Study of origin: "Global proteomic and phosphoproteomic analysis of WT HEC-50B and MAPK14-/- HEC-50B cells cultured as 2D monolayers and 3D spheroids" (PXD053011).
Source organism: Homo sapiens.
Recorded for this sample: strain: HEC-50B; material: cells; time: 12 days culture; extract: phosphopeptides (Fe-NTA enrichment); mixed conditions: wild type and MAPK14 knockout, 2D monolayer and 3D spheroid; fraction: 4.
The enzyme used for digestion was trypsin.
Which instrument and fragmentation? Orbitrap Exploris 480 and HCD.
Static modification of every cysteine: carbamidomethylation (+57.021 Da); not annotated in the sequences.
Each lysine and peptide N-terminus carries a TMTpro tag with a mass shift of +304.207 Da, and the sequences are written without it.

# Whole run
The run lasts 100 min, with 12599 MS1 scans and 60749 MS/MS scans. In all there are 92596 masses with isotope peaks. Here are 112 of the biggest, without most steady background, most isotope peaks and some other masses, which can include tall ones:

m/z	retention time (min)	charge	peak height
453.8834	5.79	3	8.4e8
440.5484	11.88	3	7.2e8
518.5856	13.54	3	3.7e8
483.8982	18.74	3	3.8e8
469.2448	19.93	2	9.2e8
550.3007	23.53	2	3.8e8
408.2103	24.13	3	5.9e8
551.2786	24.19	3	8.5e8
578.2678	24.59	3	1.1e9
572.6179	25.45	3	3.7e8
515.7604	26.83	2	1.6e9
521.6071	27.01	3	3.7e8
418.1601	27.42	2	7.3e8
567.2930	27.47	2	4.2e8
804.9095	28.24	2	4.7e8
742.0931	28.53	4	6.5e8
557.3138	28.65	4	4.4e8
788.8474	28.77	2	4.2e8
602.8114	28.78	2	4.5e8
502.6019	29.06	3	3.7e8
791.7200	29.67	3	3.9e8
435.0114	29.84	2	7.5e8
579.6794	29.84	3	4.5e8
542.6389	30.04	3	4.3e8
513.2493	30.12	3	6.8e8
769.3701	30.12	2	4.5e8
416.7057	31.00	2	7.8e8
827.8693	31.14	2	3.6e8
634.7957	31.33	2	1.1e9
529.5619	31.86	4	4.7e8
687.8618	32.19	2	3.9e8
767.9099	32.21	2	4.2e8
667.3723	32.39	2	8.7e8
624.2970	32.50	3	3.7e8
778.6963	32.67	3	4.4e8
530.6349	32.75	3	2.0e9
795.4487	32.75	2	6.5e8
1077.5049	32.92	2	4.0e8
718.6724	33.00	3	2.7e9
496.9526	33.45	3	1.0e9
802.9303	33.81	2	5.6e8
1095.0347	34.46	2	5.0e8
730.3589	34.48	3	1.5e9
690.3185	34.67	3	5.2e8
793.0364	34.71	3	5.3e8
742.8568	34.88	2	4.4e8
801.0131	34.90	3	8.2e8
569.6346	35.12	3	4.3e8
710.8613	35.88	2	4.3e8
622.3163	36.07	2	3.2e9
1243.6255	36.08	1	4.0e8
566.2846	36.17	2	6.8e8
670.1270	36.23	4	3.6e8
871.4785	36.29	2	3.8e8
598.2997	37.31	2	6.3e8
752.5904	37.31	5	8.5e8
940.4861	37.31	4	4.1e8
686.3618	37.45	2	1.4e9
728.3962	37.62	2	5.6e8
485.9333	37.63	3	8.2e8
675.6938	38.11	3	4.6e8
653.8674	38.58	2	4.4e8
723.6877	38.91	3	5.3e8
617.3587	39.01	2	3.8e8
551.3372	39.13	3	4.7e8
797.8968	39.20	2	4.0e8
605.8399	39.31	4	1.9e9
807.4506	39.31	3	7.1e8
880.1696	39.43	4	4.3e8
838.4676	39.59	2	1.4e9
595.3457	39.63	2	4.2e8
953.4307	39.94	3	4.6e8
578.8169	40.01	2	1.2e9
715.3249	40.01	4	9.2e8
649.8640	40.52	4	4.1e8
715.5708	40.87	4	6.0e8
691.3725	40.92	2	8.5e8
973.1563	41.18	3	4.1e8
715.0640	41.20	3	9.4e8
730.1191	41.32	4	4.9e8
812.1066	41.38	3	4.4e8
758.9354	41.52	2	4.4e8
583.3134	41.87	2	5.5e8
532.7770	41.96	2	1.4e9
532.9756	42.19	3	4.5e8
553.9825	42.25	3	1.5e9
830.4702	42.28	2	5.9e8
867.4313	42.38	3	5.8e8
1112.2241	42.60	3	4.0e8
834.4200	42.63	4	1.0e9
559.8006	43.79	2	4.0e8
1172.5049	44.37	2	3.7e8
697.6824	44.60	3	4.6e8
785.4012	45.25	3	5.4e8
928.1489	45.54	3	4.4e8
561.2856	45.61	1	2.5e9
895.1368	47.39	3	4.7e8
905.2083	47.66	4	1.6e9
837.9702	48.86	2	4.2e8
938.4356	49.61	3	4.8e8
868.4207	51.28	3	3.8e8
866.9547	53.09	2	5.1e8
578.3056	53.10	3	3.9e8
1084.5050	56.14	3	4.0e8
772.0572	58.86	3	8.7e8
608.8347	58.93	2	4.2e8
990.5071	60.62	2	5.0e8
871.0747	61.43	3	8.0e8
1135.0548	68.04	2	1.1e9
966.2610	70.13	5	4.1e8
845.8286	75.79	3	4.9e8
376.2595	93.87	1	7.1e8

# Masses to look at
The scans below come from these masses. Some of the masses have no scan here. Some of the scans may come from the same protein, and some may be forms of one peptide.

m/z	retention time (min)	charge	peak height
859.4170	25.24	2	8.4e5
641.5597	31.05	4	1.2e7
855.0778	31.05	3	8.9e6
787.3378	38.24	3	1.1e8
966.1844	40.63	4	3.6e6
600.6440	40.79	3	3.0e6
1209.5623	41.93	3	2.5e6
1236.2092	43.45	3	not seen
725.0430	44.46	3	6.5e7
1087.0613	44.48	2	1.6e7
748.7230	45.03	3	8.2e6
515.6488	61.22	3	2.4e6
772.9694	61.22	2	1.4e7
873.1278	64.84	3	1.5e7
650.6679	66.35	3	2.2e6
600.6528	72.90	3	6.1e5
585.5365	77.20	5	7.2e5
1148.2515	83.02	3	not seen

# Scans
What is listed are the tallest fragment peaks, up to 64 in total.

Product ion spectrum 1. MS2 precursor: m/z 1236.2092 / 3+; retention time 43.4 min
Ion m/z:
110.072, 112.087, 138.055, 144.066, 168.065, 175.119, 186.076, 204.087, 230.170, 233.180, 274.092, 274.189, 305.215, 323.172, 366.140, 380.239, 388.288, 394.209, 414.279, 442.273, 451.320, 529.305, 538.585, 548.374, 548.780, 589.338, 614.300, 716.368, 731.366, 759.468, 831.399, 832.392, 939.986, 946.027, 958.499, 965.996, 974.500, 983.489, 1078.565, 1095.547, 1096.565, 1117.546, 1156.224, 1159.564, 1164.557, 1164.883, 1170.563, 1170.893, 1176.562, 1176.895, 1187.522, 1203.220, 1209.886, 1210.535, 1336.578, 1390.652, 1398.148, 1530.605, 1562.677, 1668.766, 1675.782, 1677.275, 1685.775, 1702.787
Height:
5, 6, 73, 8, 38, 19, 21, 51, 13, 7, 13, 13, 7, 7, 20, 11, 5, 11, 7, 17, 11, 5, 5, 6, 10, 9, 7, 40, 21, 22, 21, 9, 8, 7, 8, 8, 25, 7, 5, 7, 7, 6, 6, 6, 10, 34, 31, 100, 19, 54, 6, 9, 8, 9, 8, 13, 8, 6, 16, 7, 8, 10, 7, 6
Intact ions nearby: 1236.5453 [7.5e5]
Interpretation: HSSDINHLVTQGRES[+79.9663]PEGS[+79.9663]YTDDANQEVR as its M+1 isotope [good]
Fragment ions:
* 110.07 = H immonium
* 112.09 = R-17 immonium
* 175.12 = y1
* 274.19 = y2
* 305.22 = intact tag
* 323.17 = y5^2
* 414.28 = a1
* 442.27 = b1
* 529.31 = b2
* 716.37 = y6
* 731.37 = b4
* 831.40 = y7
* 939.99 = b14^2
* 958.50 = b6
* 974.50 = b15-98^2
* 1095.55 = b7
* 1203.22 = precursor-98^3
* 1210.54 = y10
* 1336.58 = y12-98
* 1562.68 = y14-98

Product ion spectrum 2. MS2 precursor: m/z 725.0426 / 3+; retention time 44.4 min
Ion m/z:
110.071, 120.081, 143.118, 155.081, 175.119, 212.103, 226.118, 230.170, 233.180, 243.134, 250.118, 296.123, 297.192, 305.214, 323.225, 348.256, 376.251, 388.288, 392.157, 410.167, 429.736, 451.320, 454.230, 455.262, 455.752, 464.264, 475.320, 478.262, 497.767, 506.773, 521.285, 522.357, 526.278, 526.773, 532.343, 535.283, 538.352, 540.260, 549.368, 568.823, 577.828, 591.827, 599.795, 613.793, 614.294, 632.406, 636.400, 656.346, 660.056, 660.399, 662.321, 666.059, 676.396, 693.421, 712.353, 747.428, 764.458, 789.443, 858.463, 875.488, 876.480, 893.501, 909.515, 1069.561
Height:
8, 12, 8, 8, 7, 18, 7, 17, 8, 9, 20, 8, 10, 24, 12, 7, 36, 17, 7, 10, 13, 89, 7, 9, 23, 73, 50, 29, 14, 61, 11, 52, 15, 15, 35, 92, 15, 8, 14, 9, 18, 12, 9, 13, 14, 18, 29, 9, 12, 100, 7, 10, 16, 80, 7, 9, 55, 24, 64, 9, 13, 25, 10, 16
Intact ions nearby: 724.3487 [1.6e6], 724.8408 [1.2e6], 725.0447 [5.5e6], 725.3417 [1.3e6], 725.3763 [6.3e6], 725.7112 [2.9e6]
Interpretation: AVGQES[+79.9663]PGGLEAGNAK [firm]
Fragment ions:
* 155.08 = int(PG)
* 212.10 = int(PGG)
* 243.13 = int(LE)
* 305.21 = intact tag
* 348.26 = a1
* 376.25 = b1
* 451.32 = y1
* 454.23 = int(PGGLE)
* 475.32 = b2
* 522.36 = y2
* 532.34 = b3
* 632.41 = a4
* 636.40 = y3
* 660.40 = b4
* 676.40 = y4-17
* 693.42 = y4
* 747.43 = y5-17
* 764.46 = y5
* 789.44 = b5
* 858.46 = b6-98
* 875.49 = y6-18
* 876.48 = y6-17
* 893.50 = y6
* 1069.56 = b9-98

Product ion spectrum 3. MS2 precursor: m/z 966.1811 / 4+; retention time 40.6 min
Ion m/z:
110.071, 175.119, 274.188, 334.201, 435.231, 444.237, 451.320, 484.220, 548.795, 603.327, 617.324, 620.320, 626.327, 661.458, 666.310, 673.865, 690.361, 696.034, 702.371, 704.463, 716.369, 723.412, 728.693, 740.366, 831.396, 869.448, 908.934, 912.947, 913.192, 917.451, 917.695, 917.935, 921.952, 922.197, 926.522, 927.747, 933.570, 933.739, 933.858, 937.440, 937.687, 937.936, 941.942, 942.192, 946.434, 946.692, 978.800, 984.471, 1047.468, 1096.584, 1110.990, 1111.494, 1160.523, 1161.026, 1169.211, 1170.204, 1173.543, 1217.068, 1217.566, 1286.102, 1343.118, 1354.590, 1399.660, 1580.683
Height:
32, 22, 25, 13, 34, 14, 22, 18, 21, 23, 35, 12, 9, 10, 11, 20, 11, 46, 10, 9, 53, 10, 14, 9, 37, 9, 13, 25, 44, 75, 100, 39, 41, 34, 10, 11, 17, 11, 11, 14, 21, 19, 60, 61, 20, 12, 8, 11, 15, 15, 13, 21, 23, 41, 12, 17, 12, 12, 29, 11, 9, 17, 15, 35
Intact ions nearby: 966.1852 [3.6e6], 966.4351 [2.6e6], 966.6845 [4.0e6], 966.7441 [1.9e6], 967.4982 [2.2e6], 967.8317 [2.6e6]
Interpretation: RHS[+79.9663]SDINHLVTQGRES[+79.9663]PEGSYTDDANQEVR [fair]; else RHSS[+79.9663]DINHLVTQGRES[+79.9663]PEGSYTDDANQEVR [speculative]; else RHS[+79.9663]SDINHLVT[+79.9663]QGRESPEGSYTDDANQEVR [speculative]
The fragments leave the site open.
Fragment ions (top candidate):
* 110.07 = H immonium
* 175.12 = y1
* 274.19 = y2
* 334.20 = b3-98^2
* 435.23 = b5-98^2
* 484.22 = b5^2
* 548.80 = b7-98^2
* 617.32 = b8-98^2
* 666.31 = b8^2
* 673.87 = b9-98^2
* 716.37 = y6
* 831.40 = y7
* 869.45 = b5-98
* 1047.47 = y9
* 1096.58 = b7-98
* 1110.99 = y20-98^2
* 1111.49 = y20-98^2 13C
* 1160.52 = y21-98^2
* 1161.03 = y21-98^2 13C
* 1217.07 = y22-98^2
* 1217.57 = y22-98^2 13C
* 1354.59 = y12
* 1580.68 = y14

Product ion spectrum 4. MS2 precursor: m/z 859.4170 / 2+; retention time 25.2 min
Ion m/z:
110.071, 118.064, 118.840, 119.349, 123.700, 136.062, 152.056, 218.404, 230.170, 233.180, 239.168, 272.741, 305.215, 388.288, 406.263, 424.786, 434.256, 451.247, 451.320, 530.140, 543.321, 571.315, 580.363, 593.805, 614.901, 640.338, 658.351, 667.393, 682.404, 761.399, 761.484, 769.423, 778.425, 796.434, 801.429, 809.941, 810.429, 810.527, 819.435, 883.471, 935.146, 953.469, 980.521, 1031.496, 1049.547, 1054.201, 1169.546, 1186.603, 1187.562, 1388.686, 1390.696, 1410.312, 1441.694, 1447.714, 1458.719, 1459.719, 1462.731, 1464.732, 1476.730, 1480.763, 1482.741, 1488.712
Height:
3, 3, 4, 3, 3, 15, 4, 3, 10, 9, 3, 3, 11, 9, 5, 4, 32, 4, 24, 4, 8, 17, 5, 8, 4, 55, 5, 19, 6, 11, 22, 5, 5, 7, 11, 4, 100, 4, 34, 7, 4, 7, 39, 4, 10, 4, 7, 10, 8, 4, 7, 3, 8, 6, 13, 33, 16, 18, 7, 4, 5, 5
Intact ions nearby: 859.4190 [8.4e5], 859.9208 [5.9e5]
Interpretation: EHS[+79.9663]PSESEK [firm]
Fragment ions:
* 110.07 = H immonium
* 305.22 = intact tag
* 406.26 = a1
* 434.26 = b1
* 451.32 = y1
* 543.32 = a2
* 571.32 = b2
* 580.36 = y2
* 593.81 = y8-98^2
* 640.34 = b3-98
* 667.39 = y3
* 778.43 = y4-18
* 796.43 = y4
* 810.43 = precursor-98^2
* 883.47 = y5
* 953.47 = b6-98
* 980.52 = y6
* 1049.55 = y7-98
* 1169.55 = b8-98
* 1186.60 = y8-98

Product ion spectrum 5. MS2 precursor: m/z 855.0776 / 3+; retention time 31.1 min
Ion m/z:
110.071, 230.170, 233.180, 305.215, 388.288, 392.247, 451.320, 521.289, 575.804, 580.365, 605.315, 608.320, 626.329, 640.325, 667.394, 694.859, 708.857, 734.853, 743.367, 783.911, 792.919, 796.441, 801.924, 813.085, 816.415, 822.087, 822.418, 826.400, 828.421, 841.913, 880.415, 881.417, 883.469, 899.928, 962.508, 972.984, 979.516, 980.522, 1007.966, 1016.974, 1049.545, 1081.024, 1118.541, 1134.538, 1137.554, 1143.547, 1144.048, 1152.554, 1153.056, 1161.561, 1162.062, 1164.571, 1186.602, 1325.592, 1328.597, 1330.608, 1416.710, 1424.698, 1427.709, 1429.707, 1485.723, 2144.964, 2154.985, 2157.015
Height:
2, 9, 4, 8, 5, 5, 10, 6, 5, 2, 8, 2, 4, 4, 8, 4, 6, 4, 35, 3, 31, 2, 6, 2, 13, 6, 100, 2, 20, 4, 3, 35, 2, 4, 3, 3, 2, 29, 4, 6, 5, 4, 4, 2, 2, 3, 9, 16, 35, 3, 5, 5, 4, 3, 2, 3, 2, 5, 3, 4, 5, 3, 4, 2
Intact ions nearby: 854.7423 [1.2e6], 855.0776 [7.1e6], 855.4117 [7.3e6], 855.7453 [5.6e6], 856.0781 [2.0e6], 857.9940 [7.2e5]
Relative to scan 4, this peptide measures about 845.39 Da heavier. Recurring here: scan 4's y1, y2, y3, y4, y5 and y6. Shifted by that mass: that scan's b2 to 1416.71 (b10 here).
Interpretation: SESGTDLREHS[+79.9663]PSESEK [firm]
Fragment ions:
* 110.07 = H immonium
* 305.22 = intact tag
* 392.25 = b1
* 451.32 = y1
* 521.29 = b2
* 575.80 = b8^2
* 580.37 = y2
* 608.32 = b3
* 640.33 = b9^2
* 667.39 = y3
* 708.86 = b10^2
* 743.37 = b11-98^2
* 792.92 = y11-98^2
* 796.44 = y4
* 822.42 = precursor-98^3
* 841.91 = y11^2
* 881.42 = b6
* 883.47 = y5
* 899.93 = b14-98^2
* 962.51 = y6-18
* 972.98 = y15-98^2
* 980.52 = y6
* 1007.97 = b16-98^2
* 1049.55 = y7-98
* 1186.60 = y8-98
* 1416.71 = b10
* 1485.72 = b11-98

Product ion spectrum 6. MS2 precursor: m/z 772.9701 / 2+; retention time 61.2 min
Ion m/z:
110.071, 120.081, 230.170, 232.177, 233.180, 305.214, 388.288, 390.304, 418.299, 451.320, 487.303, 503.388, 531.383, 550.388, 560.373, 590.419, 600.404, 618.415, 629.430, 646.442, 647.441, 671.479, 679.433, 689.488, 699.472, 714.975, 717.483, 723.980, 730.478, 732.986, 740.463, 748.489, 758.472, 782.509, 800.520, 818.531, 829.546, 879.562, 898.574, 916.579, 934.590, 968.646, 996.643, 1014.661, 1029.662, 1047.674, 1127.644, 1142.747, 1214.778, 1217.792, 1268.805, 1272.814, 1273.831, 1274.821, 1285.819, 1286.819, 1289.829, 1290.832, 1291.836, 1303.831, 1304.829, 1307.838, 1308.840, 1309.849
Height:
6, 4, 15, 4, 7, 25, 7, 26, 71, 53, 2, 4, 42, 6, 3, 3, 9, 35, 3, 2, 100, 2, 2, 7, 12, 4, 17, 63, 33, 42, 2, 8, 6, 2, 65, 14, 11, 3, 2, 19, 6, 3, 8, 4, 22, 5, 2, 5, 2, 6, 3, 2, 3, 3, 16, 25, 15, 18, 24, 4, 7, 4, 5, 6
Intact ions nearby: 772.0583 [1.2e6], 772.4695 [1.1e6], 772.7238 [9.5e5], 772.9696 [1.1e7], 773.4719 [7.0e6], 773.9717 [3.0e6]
Interpretation: IISVT[+79.9663]PVK [firm]
Fragment ions:
* 305.21 = intact tag
* 390.30 = a1
* 418.30 = b1
* 451.32 = y1
* 503.39 = a2
* 531.38 = b2
* 550.39 = y2
* 590.42 = a3
* 600.40 = b3-18
* 618.42 = b3
* 629.43 = y3-18
* 647.44 = y3
* 689.49 = a4
* 699.47 = b4-18
* 717.48 = b4
* 723.98 = precursor-98^2
* 730.48 = y4-98
* 800.52 = b5-98
* 829.55 = y5-98
* 916.58 = y6-98
* 996.64 = b7-98
* 1029.66 = y7-98
* 1127.64 = y7

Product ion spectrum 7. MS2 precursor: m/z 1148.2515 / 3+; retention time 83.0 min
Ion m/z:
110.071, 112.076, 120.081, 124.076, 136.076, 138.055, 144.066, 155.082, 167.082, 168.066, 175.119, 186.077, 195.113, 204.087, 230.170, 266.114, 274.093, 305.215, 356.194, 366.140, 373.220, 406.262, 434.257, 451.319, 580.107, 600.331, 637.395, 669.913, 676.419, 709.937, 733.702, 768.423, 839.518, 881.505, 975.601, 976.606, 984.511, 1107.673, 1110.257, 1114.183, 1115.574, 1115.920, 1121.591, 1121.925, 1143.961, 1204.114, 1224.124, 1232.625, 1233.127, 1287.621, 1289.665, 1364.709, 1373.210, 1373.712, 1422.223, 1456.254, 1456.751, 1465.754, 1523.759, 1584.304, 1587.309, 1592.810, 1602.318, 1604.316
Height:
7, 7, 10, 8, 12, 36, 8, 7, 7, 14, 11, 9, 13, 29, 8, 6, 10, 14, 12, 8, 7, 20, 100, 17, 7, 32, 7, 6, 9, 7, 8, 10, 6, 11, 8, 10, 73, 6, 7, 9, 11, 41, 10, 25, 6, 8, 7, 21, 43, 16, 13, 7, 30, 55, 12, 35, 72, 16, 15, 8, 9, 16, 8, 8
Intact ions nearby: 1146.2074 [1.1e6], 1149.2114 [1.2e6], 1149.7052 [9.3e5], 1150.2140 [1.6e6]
Interpretation: EPS[+79.9663]PALGPNLDGSGLLPRPIFYCSFPTR [good]
Fragment ions:
* 120.08 = F immonium
* 136.08 = Y immonium
* 155.08 = int(GP)
* 175.12 = y1
* 305.22 = intact tag
* 356.19 = y3-17
* 373.22 = y3
* 406.26 = a1
* 434.26 = b1
* 600.33 = b3-98
* 768.42 = b5-98
* 881.51 = b6-98
* 984.51 = y17^2
* 1204.11 = y21^2
* 1224.12 = y22-17^2
* 1232.63 = y22^2
* 1233.13 = y22^2 13C
* 1287.62 = y10
* 1364.71 = y25-17^2
* 1373.21 = y25^2
* 1373.71 = y25^2 13C
* 1456.25 = y27-98^2
* 1456.75 = y27-98^2 13C
* 1523.76 = y12-17

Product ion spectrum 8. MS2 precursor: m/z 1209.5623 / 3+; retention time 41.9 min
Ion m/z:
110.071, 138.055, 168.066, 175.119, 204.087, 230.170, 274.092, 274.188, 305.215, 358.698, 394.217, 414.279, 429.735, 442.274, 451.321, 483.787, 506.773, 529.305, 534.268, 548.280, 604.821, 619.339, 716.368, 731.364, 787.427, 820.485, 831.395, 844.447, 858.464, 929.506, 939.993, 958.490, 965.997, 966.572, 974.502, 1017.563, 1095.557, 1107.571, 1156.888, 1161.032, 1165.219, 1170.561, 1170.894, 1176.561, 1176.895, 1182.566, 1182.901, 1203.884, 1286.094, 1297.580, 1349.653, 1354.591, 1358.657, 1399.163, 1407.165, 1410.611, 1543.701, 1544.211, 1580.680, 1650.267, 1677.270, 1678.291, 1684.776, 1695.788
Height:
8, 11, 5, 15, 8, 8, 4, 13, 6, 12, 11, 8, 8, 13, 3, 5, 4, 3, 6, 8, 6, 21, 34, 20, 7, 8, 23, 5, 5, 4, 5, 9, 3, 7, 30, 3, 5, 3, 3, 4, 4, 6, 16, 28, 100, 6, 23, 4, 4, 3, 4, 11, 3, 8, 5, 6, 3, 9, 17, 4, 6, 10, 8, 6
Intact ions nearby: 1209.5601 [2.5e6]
Interpretation: HSSDINHLVTQGRES[+79.9663]PEGSYTDDANQEVR as its M+1 isotope [firm]
Fragment ions:
* 110.07 = H immonium
* 175.12 = y1
* 274.19 = y2
* 305.22 = intact tag
* 414.28 = a1
* 442.27 = b1
* 529.31 = b2
* 548.28 = b7^2
* 604.82 = b8^2
* 716.37 = y6
* 731.36 = b4
* 831.40 = y7
* 844.45 = b5
* 939.99 = b14^2
* 958.49 = b6
* 974.50 = b15-98^2
* 1095.56 = b7
* 1176.56 = precursor-98^3
* 1176.90 = precursor-98^3 13C
* 1354.59 = y12
* 1399.16 = y25-98^2
* 1543.70 = y28-98^2
* 1544.21 = y28-98^2 13C
* 1580.68 = y14
* 1677.27 = b28-98^2

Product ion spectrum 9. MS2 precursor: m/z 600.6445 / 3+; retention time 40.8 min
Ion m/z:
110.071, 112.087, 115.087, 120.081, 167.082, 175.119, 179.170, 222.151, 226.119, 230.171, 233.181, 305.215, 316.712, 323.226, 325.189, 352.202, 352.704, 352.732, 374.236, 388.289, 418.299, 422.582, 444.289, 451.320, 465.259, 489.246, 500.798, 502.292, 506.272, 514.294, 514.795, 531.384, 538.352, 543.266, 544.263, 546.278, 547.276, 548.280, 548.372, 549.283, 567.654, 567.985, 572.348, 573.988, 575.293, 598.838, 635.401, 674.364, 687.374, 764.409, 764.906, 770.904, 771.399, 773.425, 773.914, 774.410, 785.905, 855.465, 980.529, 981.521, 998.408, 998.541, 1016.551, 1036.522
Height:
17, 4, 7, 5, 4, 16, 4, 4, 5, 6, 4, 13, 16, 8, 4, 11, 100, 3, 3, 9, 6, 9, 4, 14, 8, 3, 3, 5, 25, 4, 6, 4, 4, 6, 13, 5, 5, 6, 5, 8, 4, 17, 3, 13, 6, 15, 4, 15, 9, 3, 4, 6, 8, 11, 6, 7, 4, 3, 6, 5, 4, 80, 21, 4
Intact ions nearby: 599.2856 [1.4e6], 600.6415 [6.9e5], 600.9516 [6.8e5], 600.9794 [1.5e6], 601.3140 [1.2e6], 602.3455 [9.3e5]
Interpretation: RQDPQVVS[+79.9663]PFSR [firm]
Fragment ions:
* 112.09 = R-17 immonium
* 120.08 = F immonium
* 175.12 = y1
* 226.12 = int(PQ)
* 305.22 = intact tag
* 325.19 = int(PQV)
* 352.70 = b3^2
* 465.26 = b5^2
* 489.25 = y4-17
* 506.27 = y4
* 514.80 = b6^2
* 567.99 = precursor-98^3
* 572.35 = b2-17
* 575.29 = y5-98
* 598.84 = b8-98^2
* 674.36 = y6-98
* 687.37 = b3-17
* 764.41 = b11-98^2
* 764.91 = b11-98^2 13C
* 773.43 = y7-98
* 998.54 = y9-98

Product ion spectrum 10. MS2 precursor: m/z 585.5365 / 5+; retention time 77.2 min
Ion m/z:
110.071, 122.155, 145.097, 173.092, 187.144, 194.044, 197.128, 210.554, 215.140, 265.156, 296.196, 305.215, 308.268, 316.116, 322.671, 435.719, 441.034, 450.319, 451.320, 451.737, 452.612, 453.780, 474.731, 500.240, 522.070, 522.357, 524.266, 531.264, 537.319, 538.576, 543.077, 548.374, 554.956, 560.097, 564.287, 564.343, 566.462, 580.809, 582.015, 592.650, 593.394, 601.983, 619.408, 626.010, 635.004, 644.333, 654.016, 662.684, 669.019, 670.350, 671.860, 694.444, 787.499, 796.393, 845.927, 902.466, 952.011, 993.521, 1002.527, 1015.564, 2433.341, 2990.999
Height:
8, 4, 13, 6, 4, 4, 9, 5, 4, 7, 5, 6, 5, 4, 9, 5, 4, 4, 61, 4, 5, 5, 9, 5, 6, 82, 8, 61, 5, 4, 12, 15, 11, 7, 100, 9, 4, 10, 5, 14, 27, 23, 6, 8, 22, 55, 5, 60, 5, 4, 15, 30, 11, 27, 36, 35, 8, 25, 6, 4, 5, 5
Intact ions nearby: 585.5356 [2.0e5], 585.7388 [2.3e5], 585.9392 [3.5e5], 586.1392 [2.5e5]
Interpretation: SHDPEEAIRHDVIVTIITAAK [firm]
Fragment ions:
* 110.07 = H immonium
* 145.10 = int(TA-28)
* 173.09 = int(TA)
* 187.14 = int(TI-28)
* 197.13 = int(TI-18)
* 215.14 = int(TI)
* 265.16 = b2^2
* 305.22 = intact tag
* 322.67 = b3^2
* 435.72 = b5^2
* 451.32 = y1
* 500.24 = b6^2
* 522.36 = y2
* 531.26 = b11^3
* 564.29 = b12^3
* 593.39 = y3
* 601.98 = b13^3
* 635.00 = b14^3
* 644.33 = b3
* 670.35 = b9^2
* 694.44 = y4
* 796.39 = b11^2
* 845.93 = b12^2
* 902.47 = b13^2
* 952.01 = b14^2
* 993.52 = b15-18^2
* 1002.53 = b15^2

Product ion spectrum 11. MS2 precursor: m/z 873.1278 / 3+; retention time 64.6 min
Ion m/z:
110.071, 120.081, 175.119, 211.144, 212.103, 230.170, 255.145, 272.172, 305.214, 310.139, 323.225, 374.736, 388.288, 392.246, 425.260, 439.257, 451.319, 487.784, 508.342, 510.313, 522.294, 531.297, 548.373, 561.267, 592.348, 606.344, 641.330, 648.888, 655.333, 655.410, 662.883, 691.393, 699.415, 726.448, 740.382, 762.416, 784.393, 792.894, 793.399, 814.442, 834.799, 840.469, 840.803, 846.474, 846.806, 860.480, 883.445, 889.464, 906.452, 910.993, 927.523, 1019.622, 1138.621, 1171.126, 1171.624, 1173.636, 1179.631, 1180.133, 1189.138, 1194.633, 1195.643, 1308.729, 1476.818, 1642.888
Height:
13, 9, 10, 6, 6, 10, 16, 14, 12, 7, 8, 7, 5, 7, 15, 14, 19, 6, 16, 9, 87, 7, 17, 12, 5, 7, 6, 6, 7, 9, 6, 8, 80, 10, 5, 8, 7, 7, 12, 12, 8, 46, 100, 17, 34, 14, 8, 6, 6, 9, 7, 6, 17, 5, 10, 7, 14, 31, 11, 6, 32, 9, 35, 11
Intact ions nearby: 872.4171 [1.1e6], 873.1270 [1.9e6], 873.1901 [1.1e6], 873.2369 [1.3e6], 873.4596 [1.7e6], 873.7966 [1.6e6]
Interpretation: SISREPS[+79.9663]PALGPNLDGSGLLPR [firm]
Fragment ions:
* 175.12 = y1
* 211.14 = int(LP)
* 212.10 = int(PN)
* 255.15 = y2-17
* 272.17 = y2
* 305.21 = intact tag
* 374.74 = b4^2
* 392.25 = b1
* 439.26 = b5^2
* 487.78 = b6^2
* 522.29 = b7-98^2
* 606.34 = b9-98^2
* 655.33 = b9^2
* 662.88 = b10-98^2
* 691.39 = b11-98^2
* 699.42 = y7
* 740.38 = b11^2
* 814.44 = y8
* 840.47 = precursor-98^3
* 840.80 = precursor-98^3 13C
* 860.48 = b5-17
* 910.99 = b15-98^2
* 927.52 = y9
* 1138.62 = y11
* 1195.64 = y12
* 1308.73 = y13
* 1476.82 = y15
* 1642.89 = y17-98

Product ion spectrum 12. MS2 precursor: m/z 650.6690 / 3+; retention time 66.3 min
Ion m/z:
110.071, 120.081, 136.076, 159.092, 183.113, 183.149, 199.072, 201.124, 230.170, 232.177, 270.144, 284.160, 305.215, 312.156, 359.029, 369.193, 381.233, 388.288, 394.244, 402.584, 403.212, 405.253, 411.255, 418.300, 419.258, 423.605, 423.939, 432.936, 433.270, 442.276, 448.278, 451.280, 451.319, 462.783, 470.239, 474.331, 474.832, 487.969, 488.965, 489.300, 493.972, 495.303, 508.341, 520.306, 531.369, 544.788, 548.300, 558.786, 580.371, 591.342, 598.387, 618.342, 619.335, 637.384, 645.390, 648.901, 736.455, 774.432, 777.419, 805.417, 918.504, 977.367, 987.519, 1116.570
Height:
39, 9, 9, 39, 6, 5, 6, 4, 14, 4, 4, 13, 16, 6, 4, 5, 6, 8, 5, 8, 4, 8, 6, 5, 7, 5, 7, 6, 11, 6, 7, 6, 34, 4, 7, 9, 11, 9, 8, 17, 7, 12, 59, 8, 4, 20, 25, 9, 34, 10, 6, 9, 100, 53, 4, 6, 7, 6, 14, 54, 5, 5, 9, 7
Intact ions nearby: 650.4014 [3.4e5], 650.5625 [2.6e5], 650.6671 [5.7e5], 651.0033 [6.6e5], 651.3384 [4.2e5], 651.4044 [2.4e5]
Interpretation: NEAWLS[+79.9663]EVEGK [firm]
Fragment ions:
* 159.09 = W immonium
* 305.22 = intact tag
* 419.26 = b1
* 451.32 = y1
* 508.34 = y2
* 520.31 = a2
* 548.30 = b2
* 591.34 = a3
* 619.34 = b3
* 637.38 = y3
* 736.46 = y4
* 777.42 = a4
* 805.42 = b4
* 918.50 = b5
* 987.52 = b6-98
* 1116.57 = b7-98

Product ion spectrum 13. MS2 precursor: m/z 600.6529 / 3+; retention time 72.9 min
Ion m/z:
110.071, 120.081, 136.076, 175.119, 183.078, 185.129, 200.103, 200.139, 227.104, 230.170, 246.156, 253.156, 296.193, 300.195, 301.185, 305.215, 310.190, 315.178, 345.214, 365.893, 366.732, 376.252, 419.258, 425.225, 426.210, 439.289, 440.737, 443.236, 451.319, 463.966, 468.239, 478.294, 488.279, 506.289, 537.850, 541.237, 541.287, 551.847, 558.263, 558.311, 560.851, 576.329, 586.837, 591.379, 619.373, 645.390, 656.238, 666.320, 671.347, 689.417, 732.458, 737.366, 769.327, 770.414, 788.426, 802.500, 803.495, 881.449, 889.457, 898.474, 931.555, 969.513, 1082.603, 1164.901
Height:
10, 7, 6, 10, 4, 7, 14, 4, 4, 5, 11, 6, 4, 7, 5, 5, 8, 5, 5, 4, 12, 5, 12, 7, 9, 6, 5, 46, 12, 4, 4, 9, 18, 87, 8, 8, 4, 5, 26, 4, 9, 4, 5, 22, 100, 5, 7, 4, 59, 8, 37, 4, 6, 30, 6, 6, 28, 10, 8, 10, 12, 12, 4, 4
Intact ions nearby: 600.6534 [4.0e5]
Interpretation: NSILAQVLDQS[+79.9663]AR as its M+1 isotope [firm]
Fragment ions:
* 175.12 = y1
* 185.13 = int(LA)
* 200.10 = int(AQ)
* 246.16 = y2
* 305.22 = intact tag
* 315.18 = y3-98
* 419.26 = b1
* 443.24 = y4-98
* 478.29 = a2
* 488.28 = b2-18
* 506.29 = b2
* 558.26 = y5-98
* 591.38 = a3
* 619.37 = b3
* 656.24 = y5
* 671.35 = y6-98
* 732.46 = b4
* 769.33 = y6
* 770.41 = y7-98
* 803.50 = b5
* 898.47 = y8-98
* 931.56 = b6
* 969.51 = y9-98
* 1082.60 = y10-98

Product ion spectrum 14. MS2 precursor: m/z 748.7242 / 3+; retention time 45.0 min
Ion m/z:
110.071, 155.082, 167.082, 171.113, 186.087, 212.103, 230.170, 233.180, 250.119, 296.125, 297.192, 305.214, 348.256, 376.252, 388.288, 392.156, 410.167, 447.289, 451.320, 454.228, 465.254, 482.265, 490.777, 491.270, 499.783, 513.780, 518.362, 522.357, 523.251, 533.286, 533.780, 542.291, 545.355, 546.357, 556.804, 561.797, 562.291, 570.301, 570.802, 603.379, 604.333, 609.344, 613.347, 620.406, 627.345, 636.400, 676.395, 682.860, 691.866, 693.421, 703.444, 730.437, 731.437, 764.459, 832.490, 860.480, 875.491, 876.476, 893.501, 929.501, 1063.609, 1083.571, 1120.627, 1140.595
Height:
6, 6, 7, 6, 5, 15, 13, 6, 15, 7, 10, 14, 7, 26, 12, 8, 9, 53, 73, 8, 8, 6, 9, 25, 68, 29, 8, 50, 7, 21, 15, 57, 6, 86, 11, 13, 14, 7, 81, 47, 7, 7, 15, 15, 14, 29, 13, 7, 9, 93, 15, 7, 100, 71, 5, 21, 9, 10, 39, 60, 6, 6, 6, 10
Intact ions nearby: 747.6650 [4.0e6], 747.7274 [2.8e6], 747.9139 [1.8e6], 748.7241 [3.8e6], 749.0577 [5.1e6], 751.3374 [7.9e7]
Relative to scan 2, this peptide measures about 71.04 Da heavier. Shared peaks include scan 2's b1, y1, y2, y3, y4, y5 and y6. Shifted by that mass: that scan's b2 to 546.36 (b3 here), b3 to 603.38 (b4 here), b4 to 731.44 (b5 here), b5 to 860.48 (b6 here).
Interpretation: AAVGQES[+79.9663]PGGLEAGNAK [firm]
Fragment ions:
* 155.08 = int(PG)
* 171.11 = int(AV)
* 186.09 = int(GQ)
* 212.10 = int(PGG)
* 305.21 = intact tag
* 348.26 = a1
* 376.25 = b1
* 447.29 = b2
* 451.32 = y1
* 454.23 = int(PGGLE)
* 518.36 = a3
* 522.36 = y2
* 546.36 = b3
* 603.38 = b4
* 609.34 = y10^2
* 636.40 = y3
* 676.40 = y4-17
* 693.42 = y4
* 703.44 = a5
* 731.44 = b5
* 764.46 = y5
* 832.49 = a6
* 860.48 = b6
* 875.49 = y6-18
* 876.48 = y6-17
* 893.50 = y6
* 929.50 = b7-98
* 1063.61 = y8
* 1083.57 = b9-98
* 1120.63 = y9
* 1140.60 = b10-98

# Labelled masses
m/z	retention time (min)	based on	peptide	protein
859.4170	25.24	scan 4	EHS[+79.9663]PSESEK	NFX1
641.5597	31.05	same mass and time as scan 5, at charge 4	SESGTDLREHS[+79.9663]PSESEK	NFX1
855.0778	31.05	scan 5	SESGTDLREHS[+79.9663]PSESEK	NFX1
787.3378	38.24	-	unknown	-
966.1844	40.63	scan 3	RHS[+79.9663]SDINHLVTQGRES[+79.9663]PEGSYTDDANQEVR (site uncertain)	FNBP1L
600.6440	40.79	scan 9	RQDPQVVS[+79.9663]PFSR	NFX1
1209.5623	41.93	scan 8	HSSDINHLVTQGRES[+79.9663]PEGSYTDDANQEVR as its M+1 isotope	FNBP1L
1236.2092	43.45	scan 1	HSSDINHLVTQGRES[+79.9663]PEGS[+79.9663]YTDDANQEVR as its M+1 isotope	FNBP1L
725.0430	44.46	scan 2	AVGQES[+79.9663]PGGLEAGNAK	PDS5A
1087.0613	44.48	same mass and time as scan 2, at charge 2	AVGQES[+79.9663]PGGLEAGNAK	PDS5A
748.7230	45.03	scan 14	AAVGQES[+79.9663]PGGLEAGNAK	PDS5A
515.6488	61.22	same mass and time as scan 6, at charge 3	IISVT[+79.9663]PVK	PDS5A
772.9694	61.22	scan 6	IISVT[+79.9663]PVK	PDS5A
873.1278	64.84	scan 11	SISREPS[+79.9663]PALGPNLDGSGLLPR	TRIM56
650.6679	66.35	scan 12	NEAWLS[+79.9663]EVEGK	FNBP1L
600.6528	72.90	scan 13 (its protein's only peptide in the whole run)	NSILAQVLDQS[+79.9663]AR as its M+1 isotope	PDCD5 (rests on one peptide)
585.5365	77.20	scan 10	SHDPEEAIRHDVIVTIITAAK	PDS5A
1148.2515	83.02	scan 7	EPS[+79.9663]PALGPNLDGSGLLPRPIFYCSFPTR	TRIM56

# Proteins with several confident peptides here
- Scans 1, 3, 8 and 12: 3 peptides of Formin-binding protein 1-like (FNBP1L, Q5T0N5). These scans cover residues 468-478 and 486-515 of its 605 residues.
- Scans 2, 6, 10 and 14: 4 peptides of Sister chromatid cohesion protein PDS5 homolog A (PDS5A, Q29RF7). These scans cover residues 369-389, 1204-1211 and 1299-1315 of its 1337 residues.
- Scans 4, 5 and 9: 3 peptides of Transcriptional repressor NF-X1 (NFX1, Q12986). These scans cover residues 140-156 and 319-330 of its 1120 residues.
- Scans 7 and 11: 2 peptides of E3 ubiquitin-protein ligase TRIM56 (TRIM56, Q9BRZ2). These scans cover residues 469-500 of its 755 residues.